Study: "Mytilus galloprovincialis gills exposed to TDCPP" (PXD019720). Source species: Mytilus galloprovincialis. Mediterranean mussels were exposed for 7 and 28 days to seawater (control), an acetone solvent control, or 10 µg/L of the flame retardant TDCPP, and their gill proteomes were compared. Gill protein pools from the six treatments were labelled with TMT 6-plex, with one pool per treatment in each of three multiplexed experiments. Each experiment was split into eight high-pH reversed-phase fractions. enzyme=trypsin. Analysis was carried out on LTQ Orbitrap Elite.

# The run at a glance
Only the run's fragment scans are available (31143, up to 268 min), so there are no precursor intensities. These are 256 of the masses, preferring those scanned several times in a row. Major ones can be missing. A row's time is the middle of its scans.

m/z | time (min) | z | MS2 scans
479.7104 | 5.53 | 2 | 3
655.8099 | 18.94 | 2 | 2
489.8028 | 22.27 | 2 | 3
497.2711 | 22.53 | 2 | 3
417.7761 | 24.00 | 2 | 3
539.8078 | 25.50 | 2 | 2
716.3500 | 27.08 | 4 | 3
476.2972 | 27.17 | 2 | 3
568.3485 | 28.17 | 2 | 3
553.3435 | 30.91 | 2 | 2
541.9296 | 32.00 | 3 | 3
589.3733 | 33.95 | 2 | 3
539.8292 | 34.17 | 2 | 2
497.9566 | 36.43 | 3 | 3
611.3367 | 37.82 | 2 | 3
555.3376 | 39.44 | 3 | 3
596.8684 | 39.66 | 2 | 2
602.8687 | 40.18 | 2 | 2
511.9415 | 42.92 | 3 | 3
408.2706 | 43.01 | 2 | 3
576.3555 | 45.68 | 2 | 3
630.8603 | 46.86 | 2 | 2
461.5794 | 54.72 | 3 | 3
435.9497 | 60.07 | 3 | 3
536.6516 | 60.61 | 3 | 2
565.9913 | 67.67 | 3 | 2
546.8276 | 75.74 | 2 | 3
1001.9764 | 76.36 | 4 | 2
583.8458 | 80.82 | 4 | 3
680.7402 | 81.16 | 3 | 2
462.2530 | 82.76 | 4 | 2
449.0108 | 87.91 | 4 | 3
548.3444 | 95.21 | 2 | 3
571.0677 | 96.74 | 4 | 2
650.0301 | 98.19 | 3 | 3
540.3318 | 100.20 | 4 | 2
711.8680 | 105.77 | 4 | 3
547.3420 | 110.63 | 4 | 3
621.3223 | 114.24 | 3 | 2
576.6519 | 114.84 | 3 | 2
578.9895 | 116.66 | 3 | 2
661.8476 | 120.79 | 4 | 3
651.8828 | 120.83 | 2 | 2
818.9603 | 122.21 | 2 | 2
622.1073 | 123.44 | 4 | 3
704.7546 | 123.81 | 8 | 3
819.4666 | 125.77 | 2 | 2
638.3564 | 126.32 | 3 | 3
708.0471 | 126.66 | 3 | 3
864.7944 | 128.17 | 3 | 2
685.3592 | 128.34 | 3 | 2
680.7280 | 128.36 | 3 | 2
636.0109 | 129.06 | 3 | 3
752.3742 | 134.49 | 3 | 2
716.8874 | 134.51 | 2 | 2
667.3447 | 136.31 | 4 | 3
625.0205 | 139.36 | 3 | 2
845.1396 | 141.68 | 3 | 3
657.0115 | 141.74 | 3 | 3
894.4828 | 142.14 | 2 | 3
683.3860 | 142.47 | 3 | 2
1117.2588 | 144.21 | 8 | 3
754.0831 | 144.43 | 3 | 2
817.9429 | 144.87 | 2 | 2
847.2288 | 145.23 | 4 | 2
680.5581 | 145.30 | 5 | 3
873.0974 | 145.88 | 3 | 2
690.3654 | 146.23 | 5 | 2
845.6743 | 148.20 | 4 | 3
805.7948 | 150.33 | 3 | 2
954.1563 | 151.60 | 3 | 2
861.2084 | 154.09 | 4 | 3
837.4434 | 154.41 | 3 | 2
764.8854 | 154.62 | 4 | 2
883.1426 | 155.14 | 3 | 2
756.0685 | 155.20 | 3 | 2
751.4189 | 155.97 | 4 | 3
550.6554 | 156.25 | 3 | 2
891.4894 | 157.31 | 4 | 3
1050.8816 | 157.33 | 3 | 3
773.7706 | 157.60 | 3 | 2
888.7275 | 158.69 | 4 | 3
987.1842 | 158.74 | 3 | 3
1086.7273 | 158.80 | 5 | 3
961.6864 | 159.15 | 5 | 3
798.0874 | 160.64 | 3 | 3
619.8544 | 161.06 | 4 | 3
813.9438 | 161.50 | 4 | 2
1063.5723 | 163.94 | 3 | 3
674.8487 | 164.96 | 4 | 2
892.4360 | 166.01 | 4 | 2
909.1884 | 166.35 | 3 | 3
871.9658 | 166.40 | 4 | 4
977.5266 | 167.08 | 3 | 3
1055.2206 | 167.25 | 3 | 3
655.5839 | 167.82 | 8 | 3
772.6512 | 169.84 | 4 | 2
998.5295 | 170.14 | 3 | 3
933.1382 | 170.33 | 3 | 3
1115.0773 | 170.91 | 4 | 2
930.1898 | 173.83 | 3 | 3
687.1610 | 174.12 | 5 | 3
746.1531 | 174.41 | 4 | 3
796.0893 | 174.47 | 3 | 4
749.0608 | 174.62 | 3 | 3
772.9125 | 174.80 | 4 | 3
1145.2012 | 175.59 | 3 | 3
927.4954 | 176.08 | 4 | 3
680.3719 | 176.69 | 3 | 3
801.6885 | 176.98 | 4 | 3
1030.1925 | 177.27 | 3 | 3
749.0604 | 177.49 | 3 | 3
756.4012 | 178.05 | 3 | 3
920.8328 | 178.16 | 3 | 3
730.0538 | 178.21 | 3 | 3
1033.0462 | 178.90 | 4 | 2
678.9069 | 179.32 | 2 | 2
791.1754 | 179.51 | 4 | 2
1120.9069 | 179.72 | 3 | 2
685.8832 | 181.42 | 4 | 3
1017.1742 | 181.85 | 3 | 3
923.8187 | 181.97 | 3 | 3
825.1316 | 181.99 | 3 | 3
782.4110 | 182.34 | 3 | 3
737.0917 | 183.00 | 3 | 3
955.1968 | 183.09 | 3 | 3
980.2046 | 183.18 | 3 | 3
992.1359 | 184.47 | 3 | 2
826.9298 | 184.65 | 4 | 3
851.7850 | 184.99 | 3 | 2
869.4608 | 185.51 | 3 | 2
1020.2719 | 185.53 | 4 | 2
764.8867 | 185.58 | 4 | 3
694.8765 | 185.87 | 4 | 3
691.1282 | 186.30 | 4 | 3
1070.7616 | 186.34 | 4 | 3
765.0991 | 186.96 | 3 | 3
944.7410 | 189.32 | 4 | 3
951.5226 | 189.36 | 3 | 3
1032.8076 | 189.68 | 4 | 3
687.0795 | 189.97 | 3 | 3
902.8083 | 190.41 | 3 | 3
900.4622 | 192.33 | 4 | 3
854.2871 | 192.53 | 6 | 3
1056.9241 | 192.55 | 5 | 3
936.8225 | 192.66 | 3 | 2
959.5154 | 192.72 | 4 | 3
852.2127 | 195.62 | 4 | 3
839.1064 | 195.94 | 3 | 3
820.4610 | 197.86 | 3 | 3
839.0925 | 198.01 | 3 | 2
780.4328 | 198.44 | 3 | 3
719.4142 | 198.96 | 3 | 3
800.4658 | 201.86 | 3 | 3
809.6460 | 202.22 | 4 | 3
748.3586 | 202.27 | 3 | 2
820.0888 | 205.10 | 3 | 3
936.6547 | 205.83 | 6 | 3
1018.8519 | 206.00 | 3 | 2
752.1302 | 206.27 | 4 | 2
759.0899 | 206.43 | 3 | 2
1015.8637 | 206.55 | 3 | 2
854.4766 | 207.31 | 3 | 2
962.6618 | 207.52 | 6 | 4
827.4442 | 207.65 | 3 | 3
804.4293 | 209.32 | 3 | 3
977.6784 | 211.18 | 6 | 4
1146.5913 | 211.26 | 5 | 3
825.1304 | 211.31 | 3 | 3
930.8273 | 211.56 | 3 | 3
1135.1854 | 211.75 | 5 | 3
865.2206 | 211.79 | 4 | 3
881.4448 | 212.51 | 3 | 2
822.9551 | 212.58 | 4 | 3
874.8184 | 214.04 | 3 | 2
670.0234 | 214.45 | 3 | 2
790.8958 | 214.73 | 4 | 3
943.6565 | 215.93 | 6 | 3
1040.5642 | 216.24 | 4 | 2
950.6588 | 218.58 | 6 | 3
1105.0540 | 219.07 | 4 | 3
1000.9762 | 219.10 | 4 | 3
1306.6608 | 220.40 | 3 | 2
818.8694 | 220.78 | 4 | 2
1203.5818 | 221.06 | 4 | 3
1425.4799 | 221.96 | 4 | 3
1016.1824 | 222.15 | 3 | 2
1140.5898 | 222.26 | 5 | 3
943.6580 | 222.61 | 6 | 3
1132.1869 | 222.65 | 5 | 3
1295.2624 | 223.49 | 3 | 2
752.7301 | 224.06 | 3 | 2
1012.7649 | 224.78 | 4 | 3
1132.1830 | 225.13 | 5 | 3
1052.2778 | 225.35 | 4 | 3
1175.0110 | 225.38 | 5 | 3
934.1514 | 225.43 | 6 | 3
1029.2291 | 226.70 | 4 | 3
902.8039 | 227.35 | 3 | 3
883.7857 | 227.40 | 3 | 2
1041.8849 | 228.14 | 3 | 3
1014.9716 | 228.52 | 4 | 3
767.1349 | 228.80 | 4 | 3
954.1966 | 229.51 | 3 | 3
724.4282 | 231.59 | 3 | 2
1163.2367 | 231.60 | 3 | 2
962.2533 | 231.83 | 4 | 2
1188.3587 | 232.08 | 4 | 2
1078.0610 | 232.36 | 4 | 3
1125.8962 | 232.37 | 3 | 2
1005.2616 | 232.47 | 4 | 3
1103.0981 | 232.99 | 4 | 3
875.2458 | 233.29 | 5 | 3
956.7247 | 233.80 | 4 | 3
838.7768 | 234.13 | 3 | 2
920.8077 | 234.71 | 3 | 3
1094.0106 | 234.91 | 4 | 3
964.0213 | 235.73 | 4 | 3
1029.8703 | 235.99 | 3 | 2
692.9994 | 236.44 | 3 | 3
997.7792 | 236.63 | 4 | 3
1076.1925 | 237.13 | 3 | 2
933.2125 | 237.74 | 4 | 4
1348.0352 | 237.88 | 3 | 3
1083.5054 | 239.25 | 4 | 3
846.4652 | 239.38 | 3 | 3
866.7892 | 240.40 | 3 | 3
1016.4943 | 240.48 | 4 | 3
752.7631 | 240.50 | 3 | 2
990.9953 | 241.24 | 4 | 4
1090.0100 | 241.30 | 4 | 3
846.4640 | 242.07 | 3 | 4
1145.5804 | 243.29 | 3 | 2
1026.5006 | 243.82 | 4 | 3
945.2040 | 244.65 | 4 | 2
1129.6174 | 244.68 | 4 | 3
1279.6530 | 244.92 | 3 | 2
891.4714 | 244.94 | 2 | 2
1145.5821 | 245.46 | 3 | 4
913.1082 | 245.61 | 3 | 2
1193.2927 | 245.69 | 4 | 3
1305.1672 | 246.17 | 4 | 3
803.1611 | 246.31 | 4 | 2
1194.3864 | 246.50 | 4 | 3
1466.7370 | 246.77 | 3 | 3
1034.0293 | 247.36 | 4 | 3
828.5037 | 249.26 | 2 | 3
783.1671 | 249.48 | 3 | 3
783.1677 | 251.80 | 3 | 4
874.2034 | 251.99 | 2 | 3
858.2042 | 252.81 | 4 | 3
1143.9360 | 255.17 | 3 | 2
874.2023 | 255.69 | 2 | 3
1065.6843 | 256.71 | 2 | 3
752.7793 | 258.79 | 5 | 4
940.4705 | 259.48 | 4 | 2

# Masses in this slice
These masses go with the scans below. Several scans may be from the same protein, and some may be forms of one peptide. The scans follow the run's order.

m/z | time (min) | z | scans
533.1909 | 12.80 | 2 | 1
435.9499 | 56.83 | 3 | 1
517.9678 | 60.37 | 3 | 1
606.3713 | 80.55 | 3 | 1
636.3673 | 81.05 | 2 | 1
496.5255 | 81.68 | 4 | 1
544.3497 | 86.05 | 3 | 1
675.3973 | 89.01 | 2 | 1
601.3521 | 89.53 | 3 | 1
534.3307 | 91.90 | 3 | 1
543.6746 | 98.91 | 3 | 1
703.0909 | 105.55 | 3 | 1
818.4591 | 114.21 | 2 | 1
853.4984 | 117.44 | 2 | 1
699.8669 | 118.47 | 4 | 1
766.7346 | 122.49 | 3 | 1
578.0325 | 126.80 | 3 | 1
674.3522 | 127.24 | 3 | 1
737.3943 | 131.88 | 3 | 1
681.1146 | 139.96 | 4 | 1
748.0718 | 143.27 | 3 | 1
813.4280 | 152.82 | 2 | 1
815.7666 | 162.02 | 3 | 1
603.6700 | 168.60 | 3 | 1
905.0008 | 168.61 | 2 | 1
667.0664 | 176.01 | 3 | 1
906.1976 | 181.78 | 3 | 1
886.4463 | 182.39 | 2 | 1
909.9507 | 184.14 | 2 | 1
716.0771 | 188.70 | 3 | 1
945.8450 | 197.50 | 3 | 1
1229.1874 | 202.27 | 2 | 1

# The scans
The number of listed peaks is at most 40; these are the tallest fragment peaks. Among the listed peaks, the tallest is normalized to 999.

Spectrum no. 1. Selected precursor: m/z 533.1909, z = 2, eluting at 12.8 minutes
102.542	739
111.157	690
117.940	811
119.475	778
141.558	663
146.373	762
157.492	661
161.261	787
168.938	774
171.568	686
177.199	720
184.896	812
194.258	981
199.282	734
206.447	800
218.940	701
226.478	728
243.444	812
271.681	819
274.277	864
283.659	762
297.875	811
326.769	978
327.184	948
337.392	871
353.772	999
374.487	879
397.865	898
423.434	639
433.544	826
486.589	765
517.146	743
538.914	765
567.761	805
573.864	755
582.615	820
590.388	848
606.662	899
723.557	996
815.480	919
Ranked matches: not identified

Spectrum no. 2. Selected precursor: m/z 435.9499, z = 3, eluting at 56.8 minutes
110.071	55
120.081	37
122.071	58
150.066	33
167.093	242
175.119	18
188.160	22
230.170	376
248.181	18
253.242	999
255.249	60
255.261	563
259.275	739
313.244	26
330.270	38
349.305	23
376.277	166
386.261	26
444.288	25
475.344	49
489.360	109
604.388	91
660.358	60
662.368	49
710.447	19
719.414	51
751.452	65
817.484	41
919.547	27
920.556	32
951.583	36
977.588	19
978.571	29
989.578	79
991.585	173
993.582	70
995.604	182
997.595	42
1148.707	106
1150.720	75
Ranked matches: no reliable match

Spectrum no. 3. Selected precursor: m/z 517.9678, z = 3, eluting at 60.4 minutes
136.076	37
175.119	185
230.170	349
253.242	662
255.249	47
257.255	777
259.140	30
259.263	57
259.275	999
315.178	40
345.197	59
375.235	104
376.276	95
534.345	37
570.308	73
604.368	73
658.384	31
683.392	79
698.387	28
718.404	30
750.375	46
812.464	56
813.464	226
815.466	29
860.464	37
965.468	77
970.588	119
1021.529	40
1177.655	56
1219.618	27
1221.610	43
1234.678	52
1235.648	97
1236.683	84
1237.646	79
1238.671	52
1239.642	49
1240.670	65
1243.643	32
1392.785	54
Ranked matches:
  [+229.1629]-K[+229.1629]GASPYDVTR (probable)
Source protein: Poly [ADP-ribose] polymerase (MGAL_10B032600, A0A8B6CYA7)
Assignments:
136.076	Imm-Y
175.119	y1
230.170	whole tag
259.140	y2-NH3
375.235	y3
750.375	y6
965.468	y9
1177.655	b7

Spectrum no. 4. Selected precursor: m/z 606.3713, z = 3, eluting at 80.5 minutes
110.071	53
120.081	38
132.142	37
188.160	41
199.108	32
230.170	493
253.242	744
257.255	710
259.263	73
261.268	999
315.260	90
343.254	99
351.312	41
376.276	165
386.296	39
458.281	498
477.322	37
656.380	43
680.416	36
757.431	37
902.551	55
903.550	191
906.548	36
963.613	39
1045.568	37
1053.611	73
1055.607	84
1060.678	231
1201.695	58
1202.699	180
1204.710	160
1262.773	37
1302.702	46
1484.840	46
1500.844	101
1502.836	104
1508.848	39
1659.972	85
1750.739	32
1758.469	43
Ranked matches:
  [+229.1629]-LDPTTPETK[+229.1629]K[+229.1629] (confident)
Source protein: Elongation factor 1-gamma (MGAL_10B038562, A0A8B6FH66)
Assignments:
230.170	whole tag
315.260	a1
343.254	b1
376.276	y1
458.281	b2
656.380	b4
680.416	y8 2+
757.431	b5
1060.678	y5
1262.773	y7

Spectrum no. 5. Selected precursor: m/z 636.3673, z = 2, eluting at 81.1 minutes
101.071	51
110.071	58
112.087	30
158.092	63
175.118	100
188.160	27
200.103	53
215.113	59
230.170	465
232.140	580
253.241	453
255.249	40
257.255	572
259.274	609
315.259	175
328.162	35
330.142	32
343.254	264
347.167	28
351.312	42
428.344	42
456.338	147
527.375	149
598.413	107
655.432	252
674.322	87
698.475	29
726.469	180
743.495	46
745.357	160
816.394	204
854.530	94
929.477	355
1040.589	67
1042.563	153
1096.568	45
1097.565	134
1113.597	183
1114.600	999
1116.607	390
Ranked matches:
  [+229.1629]-LLAAGAQADGR (confident)
Source protein: Poly [ADP-ribose] polymerase (MGAL_10B032600, A0A8B6CYA7)
Assignments:
101.071	Imm-Q
112.087	Imm-R-NH3
158.092	y1-NH3
175.118	y1
200.103	internal AQ
215.113	y2-NH3
230.170	whole tag
232.140	y2
315.259	a1
328.162	internal AGAQ
330.142	y3-NH3
343.254	b1
347.167	y3
428.344	a2
456.338	b2
527.375	b3
598.413	b4
655.432	b5
674.322	y7
698.475	a6
726.469	b6
745.357	y8
816.394	y9
854.530	b7
929.477	y10
1040.589	b9

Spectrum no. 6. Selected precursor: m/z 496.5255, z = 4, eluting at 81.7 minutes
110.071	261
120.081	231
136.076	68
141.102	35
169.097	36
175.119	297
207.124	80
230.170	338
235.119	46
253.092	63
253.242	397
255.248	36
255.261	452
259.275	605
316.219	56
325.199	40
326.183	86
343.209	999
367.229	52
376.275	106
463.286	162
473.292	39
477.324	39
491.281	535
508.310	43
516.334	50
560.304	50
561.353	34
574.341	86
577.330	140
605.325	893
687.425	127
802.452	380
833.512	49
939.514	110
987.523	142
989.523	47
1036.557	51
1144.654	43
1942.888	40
Ranked matches:
  [+229.1629]-NFNPHDLTK[+229.1629]DPAR (probable)
Source protein: Uncharacterized protein (MGAL_10B048345, A0A8B6EE40)
Assignments:
110.071	Imm-H
120.081	Imm-F
141.102	internal PA-CO
169.097	internal PA
175.119	y1
207.124	internal PH-CO
230.170	whole tag
235.119	internal PH
253.092	internal HD
316.219	a1
325.199	y3-H2O
326.183	y3-NH3
343.209	y3
463.286	a2
473.292	internal K[+229.1629]D
491.281	b2
574.341	internal TK[+229.1629]D
577.330	a3
605.325	b3
687.425	internal DLTK[+229.1629]
1144.654	y8

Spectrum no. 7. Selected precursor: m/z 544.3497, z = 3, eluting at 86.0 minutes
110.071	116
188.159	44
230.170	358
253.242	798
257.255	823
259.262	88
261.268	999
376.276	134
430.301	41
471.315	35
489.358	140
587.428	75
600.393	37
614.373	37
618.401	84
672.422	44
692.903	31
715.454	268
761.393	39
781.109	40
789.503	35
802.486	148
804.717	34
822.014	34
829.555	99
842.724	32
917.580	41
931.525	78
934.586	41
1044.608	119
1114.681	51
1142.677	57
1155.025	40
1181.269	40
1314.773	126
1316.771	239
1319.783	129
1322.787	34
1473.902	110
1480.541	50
Ranked matches:
  [+229.1629]-K[+229.1629]IESPELK[+229.1629] (confident)
Source protein: Poly [ADP-ribose] polymerase (MGAL_10B032600, A0A8B6CYA7)
Assignments:
230.170	whole tag
376.276	y1
489.358	y2
587.428	b1
600.393	y3-H2O
618.401	y3
715.454	y4
802.486	y5
829.555	b3
931.525	y6
1044.608	y7
1114.681	a6
1142.677	b6

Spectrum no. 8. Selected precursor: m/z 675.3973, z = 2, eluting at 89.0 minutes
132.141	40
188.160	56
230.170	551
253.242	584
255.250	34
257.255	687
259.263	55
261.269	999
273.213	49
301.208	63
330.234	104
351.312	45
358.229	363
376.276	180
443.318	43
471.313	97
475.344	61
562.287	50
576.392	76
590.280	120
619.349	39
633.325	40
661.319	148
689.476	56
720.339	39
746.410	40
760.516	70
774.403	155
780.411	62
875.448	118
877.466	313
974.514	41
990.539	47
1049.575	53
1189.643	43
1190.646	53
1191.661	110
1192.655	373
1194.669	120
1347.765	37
Ranked matches:
  [+229.1629]-AC[+57.0215]EALTVK[+229.1629] (confident)
Source protein: FHA domain-containing protein (MGAL_10B009428, A0A8B6FS94)
Assignments:
230.170	whole tag
273.213	a1
301.208	b1
376.276	y1
475.344	y2
562.287	a3
576.392	y3
590.280	b3
633.325	a4
661.319	b4
689.476	y4
746.410	a5
760.516	y5
774.403	b5
875.448	b6
974.514	b7

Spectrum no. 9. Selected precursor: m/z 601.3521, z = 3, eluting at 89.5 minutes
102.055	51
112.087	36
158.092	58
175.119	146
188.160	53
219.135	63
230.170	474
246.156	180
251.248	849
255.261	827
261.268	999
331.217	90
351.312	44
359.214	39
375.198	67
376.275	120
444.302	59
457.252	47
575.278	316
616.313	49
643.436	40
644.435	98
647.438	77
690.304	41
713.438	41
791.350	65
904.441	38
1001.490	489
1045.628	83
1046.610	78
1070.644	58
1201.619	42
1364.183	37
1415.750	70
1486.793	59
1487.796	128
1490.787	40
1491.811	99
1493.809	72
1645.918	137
Ranked matches:
  [+229.1629]-TLK[+229.1629]PLTDAEEAR (confident)
Source protein: Uncharacterized protein (MGAL_10B048345, A0A8B6EE40)
Assignments:
102.055	Imm-E
112.087	Imm-R-NH3
158.092	y1-NH3
175.119	y1
230.170	whole tag
246.156	y2
331.217	b1
375.198	y3
444.302	b2
575.278	y5
690.304	y6
791.350	y7
904.441	y8
1001.490	y9

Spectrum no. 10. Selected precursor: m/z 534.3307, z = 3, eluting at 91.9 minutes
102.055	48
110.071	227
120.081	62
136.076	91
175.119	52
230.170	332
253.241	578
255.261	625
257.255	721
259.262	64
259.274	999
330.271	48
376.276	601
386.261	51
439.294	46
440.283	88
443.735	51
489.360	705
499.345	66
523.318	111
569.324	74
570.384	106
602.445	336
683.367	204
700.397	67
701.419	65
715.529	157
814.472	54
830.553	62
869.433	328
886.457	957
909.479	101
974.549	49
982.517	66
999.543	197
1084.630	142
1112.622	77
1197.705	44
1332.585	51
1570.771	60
Ranked matches:
  [+229.1629]-RAENADLLLK[+229.1629] (confident)
Source protein: Poly [ADP-ribose] polymerase (MGAL_10B032600, A0A8B6CYA7)
Assignments:
102.055	Imm-E
230.170	whole tag
376.276	y1
439.294	b2-H2O
440.283	b2-NH3
443.735	b6 2+
489.360	y2
569.324	b3-NH3
602.445	y3
683.367	b4-NH3
700.397	b4
715.529	y4
830.553	y5
869.433	b6-NH3
886.457	b6
982.517	b7-NH3
999.543	b7
1084.630	a8
1112.622	b8
1197.705	y9-H2O

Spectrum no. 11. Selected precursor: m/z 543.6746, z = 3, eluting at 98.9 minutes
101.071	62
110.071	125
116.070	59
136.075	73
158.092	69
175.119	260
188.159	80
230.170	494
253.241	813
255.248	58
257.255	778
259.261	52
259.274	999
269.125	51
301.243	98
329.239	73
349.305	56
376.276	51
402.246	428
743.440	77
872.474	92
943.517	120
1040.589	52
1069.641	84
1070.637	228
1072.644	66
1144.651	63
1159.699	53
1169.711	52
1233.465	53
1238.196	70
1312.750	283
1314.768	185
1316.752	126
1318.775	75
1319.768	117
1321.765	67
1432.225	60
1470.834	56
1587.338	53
Ranked matches:
  [+229.1629]-VK[+229.1629]AELIDVQR (confident)
Source protein: FHA domain-containing protein (MGAL_10B009428, A0A8B6FS94)
Assignments:
101.071	Imm-Q
158.092	y1-NH3
175.119	y1
230.170	whole tag
301.243	a1
329.239	b1
402.246	y3
743.440	y6
943.517	y8

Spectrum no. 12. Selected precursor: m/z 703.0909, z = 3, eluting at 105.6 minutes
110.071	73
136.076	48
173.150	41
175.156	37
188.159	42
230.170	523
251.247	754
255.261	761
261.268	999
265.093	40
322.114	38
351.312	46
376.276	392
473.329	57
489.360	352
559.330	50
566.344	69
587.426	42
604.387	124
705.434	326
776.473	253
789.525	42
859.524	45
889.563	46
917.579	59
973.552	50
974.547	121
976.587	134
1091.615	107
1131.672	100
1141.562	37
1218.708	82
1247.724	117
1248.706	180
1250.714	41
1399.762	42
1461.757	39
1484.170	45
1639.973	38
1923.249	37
Ranked matches:
  [+229.1629]-K[+229.1629]TTQVDSLATDIK[+229.1629] (confident)
Source protein: FHA domain-containing protein (MGAL_10B009428, A0A8B6FS94)
Assignments:
230.170	whole tag
376.276	y1
489.360	y2
566.344	b6 2+
587.426	b1
604.387	y3
705.434	y4
776.473	y5
789.525	b3
889.563	y6
917.579	b4
976.587	y7
1091.615	y8
1131.672	b6
1218.708	b7

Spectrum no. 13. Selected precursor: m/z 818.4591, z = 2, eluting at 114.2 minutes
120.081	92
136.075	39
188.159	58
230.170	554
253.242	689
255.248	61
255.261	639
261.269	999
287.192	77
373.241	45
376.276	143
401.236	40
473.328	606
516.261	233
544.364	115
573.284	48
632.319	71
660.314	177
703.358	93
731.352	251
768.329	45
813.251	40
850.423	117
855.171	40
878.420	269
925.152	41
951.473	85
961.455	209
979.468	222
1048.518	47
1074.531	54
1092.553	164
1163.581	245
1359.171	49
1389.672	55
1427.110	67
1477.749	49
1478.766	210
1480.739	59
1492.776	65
Ranked matches:
  [+229.1629]-GNDGSAFTLAPK[+229.1629] (confident)
Source protein: FHA domain-containing protein (MGAL_10B009428, A0A8B6FS94)
Assignments:
120.081	Imm-F
230.170	whole tag
287.192	b1
373.241	a2
376.276	y1
401.236	b2
473.328	y2
516.261	b3
544.364	y3
573.284	b4
632.319	a5
660.314	b5
703.358	a6
731.352	b6
850.423	a7
878.420	b7
951.473	a8
961.455	b8-H2O
979.468	b8
1074.531	b9-H2O
1092.553	b9
1163.581	b10

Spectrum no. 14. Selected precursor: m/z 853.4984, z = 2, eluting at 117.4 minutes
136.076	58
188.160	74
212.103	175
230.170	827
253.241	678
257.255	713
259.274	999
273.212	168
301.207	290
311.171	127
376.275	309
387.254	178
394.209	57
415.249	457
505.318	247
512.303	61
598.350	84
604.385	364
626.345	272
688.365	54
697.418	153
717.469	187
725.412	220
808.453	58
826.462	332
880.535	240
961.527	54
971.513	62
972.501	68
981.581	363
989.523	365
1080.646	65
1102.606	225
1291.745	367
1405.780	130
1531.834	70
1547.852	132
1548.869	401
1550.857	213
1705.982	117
Ranked matches:
  [+229.1629]-ANPNVTYIVEK[+229.1629] (confident)
Source protein: Poly [ADP-ribose] polymerase (MGAL_10B032600, A0A8B6CYA7)
Assignments:
136.076	Imm-Y
212.103	internal NP
230.170	whole tag
273.212	a1
301.207	b1
311.171	internal PNV
376.275	y1
387.254	a2
415.249	b2
505.318	y2
512.303	b3
598.350	a4
604.385	y3
626.345	b4
688.365	internal PNVTYI
697.418	a5
717.469	y4
725.412	b5
808.453	b6-H2O
826.462	b6
880.535	y5
961.527	a7
971.513	b7-H2O
972.501	b7-NH3
981.581	y6
989.523	b7
1080.646	y7
1102.606	b8
1291.745	y9
1405.780	y10
1705.982	parent

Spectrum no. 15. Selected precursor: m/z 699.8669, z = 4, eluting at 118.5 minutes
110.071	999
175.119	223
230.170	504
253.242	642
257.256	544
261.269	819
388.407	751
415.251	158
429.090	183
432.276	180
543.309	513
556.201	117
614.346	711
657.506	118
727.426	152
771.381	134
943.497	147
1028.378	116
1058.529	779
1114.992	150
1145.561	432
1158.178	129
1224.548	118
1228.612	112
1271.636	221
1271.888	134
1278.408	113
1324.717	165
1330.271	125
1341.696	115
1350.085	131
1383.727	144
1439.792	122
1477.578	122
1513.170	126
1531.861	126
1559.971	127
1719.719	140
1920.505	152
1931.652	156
Ranked matches:
  [+229.1629]-ANQALSEDSHILNVSSLDREVNR (probable)
Source protein: FHA domain-containing protein (MGAL_10B009428, A0A8B6FS94)
Assignments:
110.071	Imm-H
175.119	y1
230.170	whole tag
415.251	b2
543.309	b3
614.346	b4
727.426	b5
771.381	y6-NH3
943.497	b7
1058.529	b8
1145.561	b9
1271.636	y11-NH3
1383.727	y12-H2O

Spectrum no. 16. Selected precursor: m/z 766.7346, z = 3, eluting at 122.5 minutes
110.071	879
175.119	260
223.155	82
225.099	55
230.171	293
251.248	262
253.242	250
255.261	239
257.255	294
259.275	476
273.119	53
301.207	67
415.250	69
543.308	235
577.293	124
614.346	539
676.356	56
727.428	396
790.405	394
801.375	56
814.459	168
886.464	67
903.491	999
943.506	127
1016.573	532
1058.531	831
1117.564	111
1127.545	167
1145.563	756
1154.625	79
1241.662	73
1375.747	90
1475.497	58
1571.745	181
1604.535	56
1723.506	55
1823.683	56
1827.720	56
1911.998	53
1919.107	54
Compared with scan 15, this peptide measures about 498.26 Da lighter. Recurring here: that scan's b2, b3, b4, b5, b7, b8, b9 and y1.
Ranked matches:
  [+229.1629]-ANQALSEDSHILNVSSLDR (confident)
Source protein: FHA domain-containing protein (MGAL_10B009428, A0A8B6FS94)
Assignments:
110.071	Imm-H
175.119	y1
225.099	internal SH
230.171	whole tag
273.119	y2-NH3
301.207	b1
415.250	b2
543.308	b3
577.293	y5
614.346	b4
676.356	y6
727.428	b5
790.405	y7
814.459	b6
886.464	y8-NH3
903.491	y8
943.506	b7
1016.573	y9
1058.531	b8
1117.564	a9
1127.545	b9-H2O
1145.563	b9

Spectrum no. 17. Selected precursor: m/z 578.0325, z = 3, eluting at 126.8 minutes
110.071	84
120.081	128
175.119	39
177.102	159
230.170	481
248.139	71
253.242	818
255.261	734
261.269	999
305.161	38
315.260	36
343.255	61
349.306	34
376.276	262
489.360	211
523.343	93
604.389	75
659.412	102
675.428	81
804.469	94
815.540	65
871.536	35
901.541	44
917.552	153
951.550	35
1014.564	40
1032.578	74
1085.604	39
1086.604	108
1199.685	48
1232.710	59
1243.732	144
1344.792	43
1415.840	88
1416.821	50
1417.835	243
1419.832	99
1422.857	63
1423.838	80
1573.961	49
Ranked matches:
  [+229.1629]-IK[+229.1629]DLEADLK[+229.1629] (confident)
Source protein: FHA domain-containing protein (MGAL_10B009428, A0A8B6FS94)
Assignments:
230.170	whole tag
315.260	a1
343.255	b1
376.276	y1
489.360	y2
604.389	y3
675.428	y4
804.469	y5
815.540	b3
917.552	y6
1014.564	y7-H2O
1032.578	y7
1243.732	b7

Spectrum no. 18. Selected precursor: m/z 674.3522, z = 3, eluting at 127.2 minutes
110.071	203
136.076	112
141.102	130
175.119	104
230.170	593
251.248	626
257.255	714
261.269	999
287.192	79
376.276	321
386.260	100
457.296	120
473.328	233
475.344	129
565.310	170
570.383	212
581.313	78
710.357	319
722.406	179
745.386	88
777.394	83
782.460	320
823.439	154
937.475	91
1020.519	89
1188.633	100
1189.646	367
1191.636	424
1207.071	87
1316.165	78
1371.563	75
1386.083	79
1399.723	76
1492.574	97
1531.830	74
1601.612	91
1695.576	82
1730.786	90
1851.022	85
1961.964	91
Ranked matches:
  [+229.1629]-TYSELNTNFSC[+57.0215]VK[+229.1629] (confident)
Source protein: Leucine-rich repeat flightless-interacting protein 2 (MGAL_10B093746, A0A8B6DWI0)
Assignments:
136.076	Imm-Y
230.170	whole tag
376.276	y1
475.344	y2
581.313	b3
710.357	b4
722.406	y4
823.439	b5
937.475	b6
1020.519	b7-H2O

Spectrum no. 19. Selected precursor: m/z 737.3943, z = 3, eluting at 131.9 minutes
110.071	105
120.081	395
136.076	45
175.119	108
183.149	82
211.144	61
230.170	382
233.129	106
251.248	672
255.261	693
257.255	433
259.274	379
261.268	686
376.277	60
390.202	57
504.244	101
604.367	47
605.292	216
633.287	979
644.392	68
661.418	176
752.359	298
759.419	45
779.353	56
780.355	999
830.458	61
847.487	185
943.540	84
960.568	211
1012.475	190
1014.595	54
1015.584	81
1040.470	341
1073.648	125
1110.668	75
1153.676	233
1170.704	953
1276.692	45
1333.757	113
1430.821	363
Ranked matches: unknown

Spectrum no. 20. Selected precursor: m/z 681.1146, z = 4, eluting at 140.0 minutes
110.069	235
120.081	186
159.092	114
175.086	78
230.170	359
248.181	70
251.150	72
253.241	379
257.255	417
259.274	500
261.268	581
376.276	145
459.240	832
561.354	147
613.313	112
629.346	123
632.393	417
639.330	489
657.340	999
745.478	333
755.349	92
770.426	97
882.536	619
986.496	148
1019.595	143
Ranked matches:
  [+229.1629]-GGDPTITDVN[+0.9840]GFNALHHLAANK[+229.1629] (likely)
  [+229.1629]-GGDPTITDVNGFN[+0.9840]ALHHLAANK[+229.1629] (unlikely)
Source protein: Poly [ADP-ribose] polymerase (MGAL_10B032600, A0A8B6CYA7)
Assignments (first sequence):
110.069	Imm-H
120.081	Imm-F
230.170	whole tag
251.150	internal LH
376.276	y1
459.240	b3
561.354	y3
629.346	a5
632.393	y4
639.330	b5-H2O
657.340	b5
745.478	y5
770.426	b6
882.536	y6
986.496	b8
1019.595	y7

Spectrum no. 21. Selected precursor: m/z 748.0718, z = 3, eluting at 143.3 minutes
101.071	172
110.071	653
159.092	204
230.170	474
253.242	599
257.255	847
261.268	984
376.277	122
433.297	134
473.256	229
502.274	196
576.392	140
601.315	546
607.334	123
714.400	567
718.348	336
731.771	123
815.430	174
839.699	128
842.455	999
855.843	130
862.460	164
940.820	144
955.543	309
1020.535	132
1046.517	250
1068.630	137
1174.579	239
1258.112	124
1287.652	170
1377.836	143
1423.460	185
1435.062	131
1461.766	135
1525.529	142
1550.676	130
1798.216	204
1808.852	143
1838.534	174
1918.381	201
Ranked matches:
  [+229.1629]-DQQIQLLQSQLSEAQQR (confident)
Source protein: FHA domain-containing protein (MGAL_10B009428, A0A8B6FS94)
Assignments:
101.071	Imm-Q
230.170	whole tag
473.256	b2
502.274	y4
601.315	b3
714.400	b4
718.348	y6
842.455	b5
955.543	b6
1046.517	y9
1068.630	b7
1174.579	y10
1287.652	y11

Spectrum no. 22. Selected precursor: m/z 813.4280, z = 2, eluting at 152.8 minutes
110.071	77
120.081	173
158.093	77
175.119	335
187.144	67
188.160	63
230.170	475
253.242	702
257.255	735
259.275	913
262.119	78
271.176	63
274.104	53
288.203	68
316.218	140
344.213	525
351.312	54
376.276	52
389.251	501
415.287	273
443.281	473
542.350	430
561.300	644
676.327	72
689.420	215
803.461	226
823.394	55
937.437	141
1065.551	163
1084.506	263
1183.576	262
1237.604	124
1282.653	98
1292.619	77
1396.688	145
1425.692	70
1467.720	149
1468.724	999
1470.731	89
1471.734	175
Ranked matches:
  [+229.1629]-NVVFNFDGDTLR (confident)
Source protein: Uncharacterized protein (MGAL_10B064534, A0A8B6EUQ5)
Assignments:
120.081	Imm-F
158.093	y1-NH3
175.119	y1
230.170	whole tag
262.119	internal FN
271.176	y2-NH3
274.104	internal GDT
288.203	y2
316.218	a1
344.213	b1
389.251	y3
415.287	a2
443.281	b2
542.350	b3
561.300	y5
676.327	y6
689.420	b4
803.461	b5
823.394	y7
937.437	y8
1065.551	b7
1084.506	y9
1183.576	y10
1237.604	b9
1282.653	y11

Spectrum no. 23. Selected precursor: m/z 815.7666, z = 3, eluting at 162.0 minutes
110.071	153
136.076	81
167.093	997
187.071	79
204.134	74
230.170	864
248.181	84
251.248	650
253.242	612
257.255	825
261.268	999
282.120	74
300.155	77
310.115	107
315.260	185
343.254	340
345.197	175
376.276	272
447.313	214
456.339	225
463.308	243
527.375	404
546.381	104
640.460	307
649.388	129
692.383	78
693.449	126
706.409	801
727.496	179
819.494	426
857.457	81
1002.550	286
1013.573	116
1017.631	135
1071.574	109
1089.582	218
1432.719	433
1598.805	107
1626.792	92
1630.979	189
Ranked matches:
  [+229.1629]-LIALSC[+57.0215]DSVEDH[+57.0215]LGWSK[+229.1629] (probable)
Source protein: Peroxiredoxin 6, 1-Cys peroxiredoxin (MGAL_10B004040, A0A8B6FA66)
Assignments:
110.071	Imm-H
230.170	whole tag
282.120	internal DH[+57.0215]-CO
310.115	internal DH[+57.0215]
315.260	a1
343.254	b1
345.197	y4-NH3 2+
376.276	y1
456.339	b2
463.308	y2
527.375	b3
640.460	b4
649.388	y3
706.409	y4
727.496	b5
819.494	y5
1002.550	b7
1013.573	y6
1071.574	b8-H2O
1089.582	b8
1432.719	b11
1598.805	a12
1626.792	b12

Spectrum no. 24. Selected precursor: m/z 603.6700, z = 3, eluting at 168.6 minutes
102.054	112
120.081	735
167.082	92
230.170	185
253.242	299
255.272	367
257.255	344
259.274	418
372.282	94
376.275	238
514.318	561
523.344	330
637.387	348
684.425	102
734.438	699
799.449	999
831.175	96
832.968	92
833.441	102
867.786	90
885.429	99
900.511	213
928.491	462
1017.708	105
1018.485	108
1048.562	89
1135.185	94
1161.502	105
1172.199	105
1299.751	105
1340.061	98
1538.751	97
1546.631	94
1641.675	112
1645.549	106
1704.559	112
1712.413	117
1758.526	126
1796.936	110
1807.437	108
Ranked matches:
  [+229.1629]-GINLGDEFPNFK[+229.1629] (confident)
Source protein: Peroxiredoxin 6, 1-Cys peroxiredoxin (MGAL_10B004040, A0A8B6FA66)
Assignments:
102.054	Imm-E
120.081	Imm-F
230.170	whole tag
372.282	a2
376.275	y1
514.318	b3
523.344	y2
637.387	y3
684.425	b5
734.438	y4
799.449	b6
928.491	b7

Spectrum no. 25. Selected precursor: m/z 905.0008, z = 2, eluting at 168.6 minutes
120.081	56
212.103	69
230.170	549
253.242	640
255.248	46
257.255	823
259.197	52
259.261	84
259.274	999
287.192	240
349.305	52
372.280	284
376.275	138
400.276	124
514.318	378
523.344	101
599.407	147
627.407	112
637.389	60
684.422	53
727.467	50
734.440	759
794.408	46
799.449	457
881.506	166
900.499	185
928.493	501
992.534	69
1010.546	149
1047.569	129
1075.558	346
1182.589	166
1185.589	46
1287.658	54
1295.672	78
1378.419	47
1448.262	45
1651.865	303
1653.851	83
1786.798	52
Same neutral mass as scan 24, in a different charge state and at about the same time. Recurring here: that scan's b3, b5, b6, b7, y1, y2, y3 and y4.
Ranked matches:
  [+229.1629]-GINLGDEFPNFK[+229.1629] (confident)
Source protein: Peroxiredoxin 6, 1-Cys peroxiredoxin (MGAL_10B004040, A0A8B6FA66)
Assignments:
120.081	Imm-F
212.103	internal PN
230.170	whole tag
259.197	a1
287.192	b1
372.280	a2
376.275	y1
400.276	b2
514.318	b3
523.344	y2
599.407	a4
627.407	b4
637.389	y3
684.422	b5
734.440	y4
799.449	b6
881.506	y5
900.499	a7
928.493	b7
992.534	y6-H2O
1010.546	y6
1047.569	a8
1075.558	b8
1182.589	y8
1295.672	y9

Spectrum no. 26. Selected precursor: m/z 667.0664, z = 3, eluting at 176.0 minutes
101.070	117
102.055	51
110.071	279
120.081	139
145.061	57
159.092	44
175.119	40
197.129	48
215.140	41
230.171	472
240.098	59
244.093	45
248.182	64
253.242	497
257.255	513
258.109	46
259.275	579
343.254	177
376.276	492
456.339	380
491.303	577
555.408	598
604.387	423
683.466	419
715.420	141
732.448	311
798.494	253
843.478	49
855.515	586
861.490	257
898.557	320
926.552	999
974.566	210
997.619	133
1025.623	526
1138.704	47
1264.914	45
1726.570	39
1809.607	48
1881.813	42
Ranked matches:
  [+229.1629]-LLVQN[+0.9840]GAVIEQLDK[+229.1629] (confident)
Source protein: Poly [ADP-ribose] polymerase (MGAL_10B032600, A0A8B6CYA7)
Assignments:
101.070	Imm-Q
102.055	Imm-E
230.171	whole tag
240.098	internal EQ-H2O
244.093	internal QN[+0.9840]
258.109	internal EQ
343.254	b1
376.276	y1
456.339	b2
491.303	y2
555.408	b3
604.387	y3
683.466	b4
715.420	y4-NH3
732.448	y4
798.494	b5
843.478	y5-H2O
855.515	b6
861.490	y5
898.557	a7
926.552	b7
974.566	y6
1025.623	b8
1138.704	b9

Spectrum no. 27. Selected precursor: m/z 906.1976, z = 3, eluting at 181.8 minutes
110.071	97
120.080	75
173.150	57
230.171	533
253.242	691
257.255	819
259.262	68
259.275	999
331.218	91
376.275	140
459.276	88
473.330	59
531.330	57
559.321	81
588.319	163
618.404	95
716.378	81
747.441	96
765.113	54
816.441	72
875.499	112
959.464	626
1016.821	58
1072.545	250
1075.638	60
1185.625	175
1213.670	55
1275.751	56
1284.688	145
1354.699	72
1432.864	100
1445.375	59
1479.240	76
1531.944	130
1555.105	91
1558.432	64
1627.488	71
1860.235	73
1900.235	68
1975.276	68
Ranked matches:
  [+229.1629]-TQEQQDLIVSLK[+229.1629]QELEK[+229.1629] (confident)
Source protein: FHA domain-containing protein (MGAL_10B009428, A0A8B6FS94)
Assignments:
230.171	whole tag
331.218	b1
376.275	y1
459.276	b2
588.319	b3
618.404	y3
716.378	b4
747.441	y4
875.499	y5
959.464	b6
1072.545	b7
1185.625	b8
1284.688	b9
1354.699	b10-NH3
1432.864	y8
1531.944	y9

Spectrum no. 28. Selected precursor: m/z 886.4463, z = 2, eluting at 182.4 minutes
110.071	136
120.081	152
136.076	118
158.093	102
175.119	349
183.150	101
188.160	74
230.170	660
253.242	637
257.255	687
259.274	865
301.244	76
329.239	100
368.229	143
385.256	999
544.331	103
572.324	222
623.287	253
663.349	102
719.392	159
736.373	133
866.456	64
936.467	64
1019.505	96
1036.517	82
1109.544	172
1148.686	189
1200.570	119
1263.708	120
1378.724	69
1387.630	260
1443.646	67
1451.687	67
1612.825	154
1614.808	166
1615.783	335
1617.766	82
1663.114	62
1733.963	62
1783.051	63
Ranked matches:
  [+229.1629]-VNEFFQDYDPLR (confident)
Source protein: Uncharacterized protein (MGAL_10B048345, A0A8B6EE40)
Assignments:
120.081	Imm-F
136.076	Imm-Y
158.093	y1-NH3
175.119	y1
230.170	whole tag
301.244	a1
329.239	b1
368.229	y3-NH3
385.256	y3
544.331	a3
572.324	b3
663.349	y5
719.392	b4
866.456	b5
1109.544	b7
1200.570	y9
1387.630	b9
1443.646	y11

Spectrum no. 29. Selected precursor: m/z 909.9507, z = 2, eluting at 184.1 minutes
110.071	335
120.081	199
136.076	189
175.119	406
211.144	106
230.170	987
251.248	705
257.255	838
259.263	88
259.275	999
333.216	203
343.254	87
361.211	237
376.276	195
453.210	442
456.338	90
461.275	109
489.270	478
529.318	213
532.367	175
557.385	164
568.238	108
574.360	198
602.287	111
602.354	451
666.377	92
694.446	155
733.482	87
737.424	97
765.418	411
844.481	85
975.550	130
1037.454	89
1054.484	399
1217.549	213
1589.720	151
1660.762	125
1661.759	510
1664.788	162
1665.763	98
Ranked matches:
  [+229.1629]-MQLYPLFEDYDR (confident)
Source protein: Uncharacterized protein (MGAL_10B048345, A0A8B6EE40)
Assignments:
120.081	Imm-F
136.076	Imm-Y
175.119	y1
230.170	whole tag
333.216	a1
361.211	b1
453.210	y3
461.275	a2
489.270	b2
568.238	y4
574.360	a3
602.287	internal PLFED
602.354	b3
737.424	a4
765.418	b4
975.550	b6
1037.454	y8-NH3
1054.484	y8
1217.549	y9

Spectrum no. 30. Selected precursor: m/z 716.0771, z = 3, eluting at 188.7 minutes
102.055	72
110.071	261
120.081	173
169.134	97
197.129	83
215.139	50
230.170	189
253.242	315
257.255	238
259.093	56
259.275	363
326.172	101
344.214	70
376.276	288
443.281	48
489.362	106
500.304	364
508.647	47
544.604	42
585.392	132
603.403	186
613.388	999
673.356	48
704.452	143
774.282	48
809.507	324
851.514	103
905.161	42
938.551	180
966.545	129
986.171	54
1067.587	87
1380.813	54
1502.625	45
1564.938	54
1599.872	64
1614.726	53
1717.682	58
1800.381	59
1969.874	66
Ranked matches:
  [+229.1629]-NVGLPVEELDFTNIK[+229.1629] (confident)
Source protein: B box-type domain-containing protein (MGAL_10B011749, A0A8B6BRT1)
Assignments:
102.055	Imm-E
120.081	Imm-F
169.134	internal PV-CO
197.129	internal PV
230.170	whole tag
259.093	internal EE
326.172	internal PVE
344.214	b1
376.276	y1
443.281	b2
489.362	y2
500.304	b3
585.392	y3-H2O
603.403	y3
613.388	b4
704.452	y4
809.507	b6
851.514	y5
938.551	b7
966.545	y6
1067.587	b8

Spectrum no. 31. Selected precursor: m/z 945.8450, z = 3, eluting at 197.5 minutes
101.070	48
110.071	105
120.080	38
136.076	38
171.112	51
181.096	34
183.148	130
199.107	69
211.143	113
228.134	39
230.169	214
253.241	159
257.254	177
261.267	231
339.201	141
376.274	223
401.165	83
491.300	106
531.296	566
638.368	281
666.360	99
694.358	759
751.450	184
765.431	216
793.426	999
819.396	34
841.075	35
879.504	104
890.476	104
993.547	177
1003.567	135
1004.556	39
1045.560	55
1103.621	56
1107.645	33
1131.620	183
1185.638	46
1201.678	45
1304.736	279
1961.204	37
Ranked matches:
  [+229.1629]-SVDYVPLQPTSDPTLNQIFDK[+229.1629] (confident)
Source protein: Uncharacterized protein (MGAL_10B048345, A0A8B6EE40)
Assignments:
101.070	Imm-Q
120.080	Imm-F
136.076	Imm-Y
171.112	internal PT-CO
181.096	internal PT-H2O
183.148	internal PL-CO
199.107	internal PT
211.143	internal PL
228.134	internal LN
230.169	whole tag
339.201	internal PLQ
376.274	y1
401.165	internal PTSD
491.300	y2
531.296	b3
638.368	y3
666.360	a4
694.358	b4
751.450	y4
765.431	a5
793.426	b5
879.504	y5
890.476	b6
993.547	y6
1003.567	b7
1103.621	a8
1131.620	b8
1304.736	y9

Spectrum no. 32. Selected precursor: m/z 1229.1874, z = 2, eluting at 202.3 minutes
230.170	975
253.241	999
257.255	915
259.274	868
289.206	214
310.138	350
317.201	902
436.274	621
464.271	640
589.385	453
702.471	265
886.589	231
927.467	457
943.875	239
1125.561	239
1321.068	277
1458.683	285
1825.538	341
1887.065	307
Ranked matches:
  [+229.1629]-SFPGPPDVSESEIALLVNK[+229.1629] (probable)
Source protein: Uncharacterized protein (MGAL_10B048345, A0A8B6EE40)
Assignments:
230.170	whole tag
289.206	a1
310.138	internal PPD
317.201	b1
436.274	a2
464.271	b2
589.385	y3
702.471	y4
886.589	y6
927.467	b7
1458.683	b12

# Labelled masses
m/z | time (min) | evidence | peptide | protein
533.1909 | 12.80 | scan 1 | unknown | -
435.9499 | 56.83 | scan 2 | unknown | -
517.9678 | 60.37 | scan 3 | [+229.1629]-K[+229.1629]GASPYDVTR | Poly [ADP-ribose] polymerase (A0A8B6CYA7)
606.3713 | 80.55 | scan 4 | [+229.1629]-LDPTTPETK[+229.1629]K[+229.1629] | Elongation factor 1-gamma (A0A8B6FH66)
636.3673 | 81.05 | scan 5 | [+229.1629]-LLAAGAQADGR | Poly [ADP-ribose] polymerase (A0A8B6CYA7)
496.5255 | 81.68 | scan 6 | [+229.1629]-NFNPHDLTK[+229.1629]DPAR | Uncharacterized protein (A0A8B6EE40)
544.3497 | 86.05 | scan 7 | [+229.1629]-K[+229.1629]IESPELK[+229.1629] | Poly [ADP-ribose] polymerase (A0A8B6CYA7)
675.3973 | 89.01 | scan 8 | [+229.1629]-AC[+57.0215]EALTVK[+229.1629] | FHA domain-containing protein (A0A8B6FS94)
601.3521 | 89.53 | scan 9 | [+229.1629]-TLK[+229.1629]PLTDAEEAR | Uncharacterized protein (A0A8B6EE40)
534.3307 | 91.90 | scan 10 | [+229.1629]-RAENADLLLK[+229.1629] | Poly [ADP-ribose] polymerase (A0A8B6CYA7)
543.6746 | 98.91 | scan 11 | [+229.1629]-VK[+229.1629]AELIDVQR | FHA domain-containing protein (A0A8B6FS94)
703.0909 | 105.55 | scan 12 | [+229.1629]-K[+229.1629]TTQVDSLATDIK[+229.1629] | FHA domain-containing protein (A0A8B6FS94)
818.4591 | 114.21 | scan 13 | [+229.1629]-GNDGSAFTLAPK[+229.1629] | FHA domain-containing protein (A0A8B6FS94)
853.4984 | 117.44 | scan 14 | [+229.1629]-ANPNVTYIVEK[+229.1629] | Poly [ADP-ribose] polymerase (A0A8B6CYA7)
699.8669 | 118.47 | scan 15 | [+229.1629]-ANQALSEDSHILNVSSLDREVNR | FHA domain-containing protein (A0A8B6FS94)
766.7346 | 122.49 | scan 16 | [+229.1629]-ANQALSEDSHILNVSSLDR | FHA domain-containing protein (A0A8B6FS94)
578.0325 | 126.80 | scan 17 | [+229.1629]-IK[+229.1629]DLEADLK[+229.1629] | FHA domain-containing protein (A0A8B6FS94)
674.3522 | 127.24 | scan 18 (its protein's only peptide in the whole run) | [+229.1629]-TYSELNTNFSC[+57.0215]VK[+229.1629] | Leucine-rich repeat flightless-interacting protein 2 (A0A8B6DWI0) (rests on one peptide)
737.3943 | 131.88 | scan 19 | unknown | -
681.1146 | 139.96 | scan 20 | [+229.1629]-GGDPTITDVN[+0.9840]GFNALHHLAANK[+229.1629] (uncertain) | Poly [ADP-ribose] polymerase (A0A8B6CYA7)
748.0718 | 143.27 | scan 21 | [+229.1629]-DQQIQLLQSQLSEAQQR | FHA domain-containing protein (A0A8B6FS94)
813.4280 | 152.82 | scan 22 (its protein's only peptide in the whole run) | [+229.1629]-NVVFNFDGDTLR | Uncharacterized protein (A0A8B6EUQ5) (rests on one peptide)
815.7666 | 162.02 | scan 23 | [+229.1629]-LIALSC[+57.0215]DSVEDH[+57.0215]LGWSK[+229.1629] | Peroxiredoxin 6, 1-Cys peroxiredoxin (A0A8B6FA66)
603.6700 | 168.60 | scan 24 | [+229.1629]-GINLGDEFPNFK[+229.1629] | Peroxiredoxin 6, 1-Cys peroxiredoxin (A0A8B6FA66)
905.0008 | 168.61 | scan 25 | [+229.1629]-GINLGDEFPNFK[+229.1629] | Peroxiredoxin 6, 1-Cys peroxiredoxin (A0A8B6FA66)
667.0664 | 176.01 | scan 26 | [+229.1629]-LLVQN[+0.9840]GAVIEQLDK[+229.1629] | Poly [ADP-ribose] polymerase (A0A8B6CYA7)
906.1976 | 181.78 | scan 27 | [+229.1629]-TQEQQDLIVSLK[+229.1629]QELEK[+229.1629] | FHA domain-containing protein (A0A8B6FS94)
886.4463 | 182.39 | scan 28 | [+229.1629]-VNEFFQDYDPLR | Uncharacterized protein (A0A8B6EE40)
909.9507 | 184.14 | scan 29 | [+229.1629]-MQLYPLFEDYDR | Uncharacterized protein (A0A8B6EE40)
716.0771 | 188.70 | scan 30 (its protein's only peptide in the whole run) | [+229.1629]-NVGLPVEELDFTNIK[+229.1629] | B box-type domain-containing protein (A0A8B6BRT1) (rests on one peptide)
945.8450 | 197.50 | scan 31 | [+229.1629]-SVDYVPLQPTSDPTLNQIFDK[+229.1629] | Uncharacterized protein (A0A8B6EE40)
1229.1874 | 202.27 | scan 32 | [+229.1629]-SFPGPPDVSESEIALLVNK[+229.1629] | Uncharacterized protein (A0A8B6EE40)

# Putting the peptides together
- Scans 3, 5, 7, 10, 14, 20 and 26: 7 peptides of Poly [ADP-ribose] polymerase (MGAL_10B032600, A0A8B6CYA7). These scans cover residues 109-118, 132-141, 224-237, 367-388, 688-698, 725-735 and 827-834 of its 1988 residues.
- Scans 6, 9, 28, 29, 31 and 32: 6 peptides of Uncharacterized protein (MGAL_10B048345, A0A8B6EE40). These scans cover residues 283-295, 362-380, 419-439, 541-552, 688-699 and 1044-1055 of its 1121 residues.
- Scans 8, 11, 12, 13, 15, 16, 17, 21 and 27: 9 peptides of FHA domain-containing protein (MGAL_10B009428, A0A8B6FS94). These scans cover residues 7-18, 272-288, 451-467, 489-498, 561-569, 1123-1145, 1218-1225 and 1260-1272 of its 1391 residues.
- Scans 23, 24 and 25: 2 peptides of Peroxiredoxin 6, 1-Cys peroxiredoxin (MGAL_10B004040, A0A8B6FA66). These scans cover residues 2-13 and 74-90 of its 227 residues.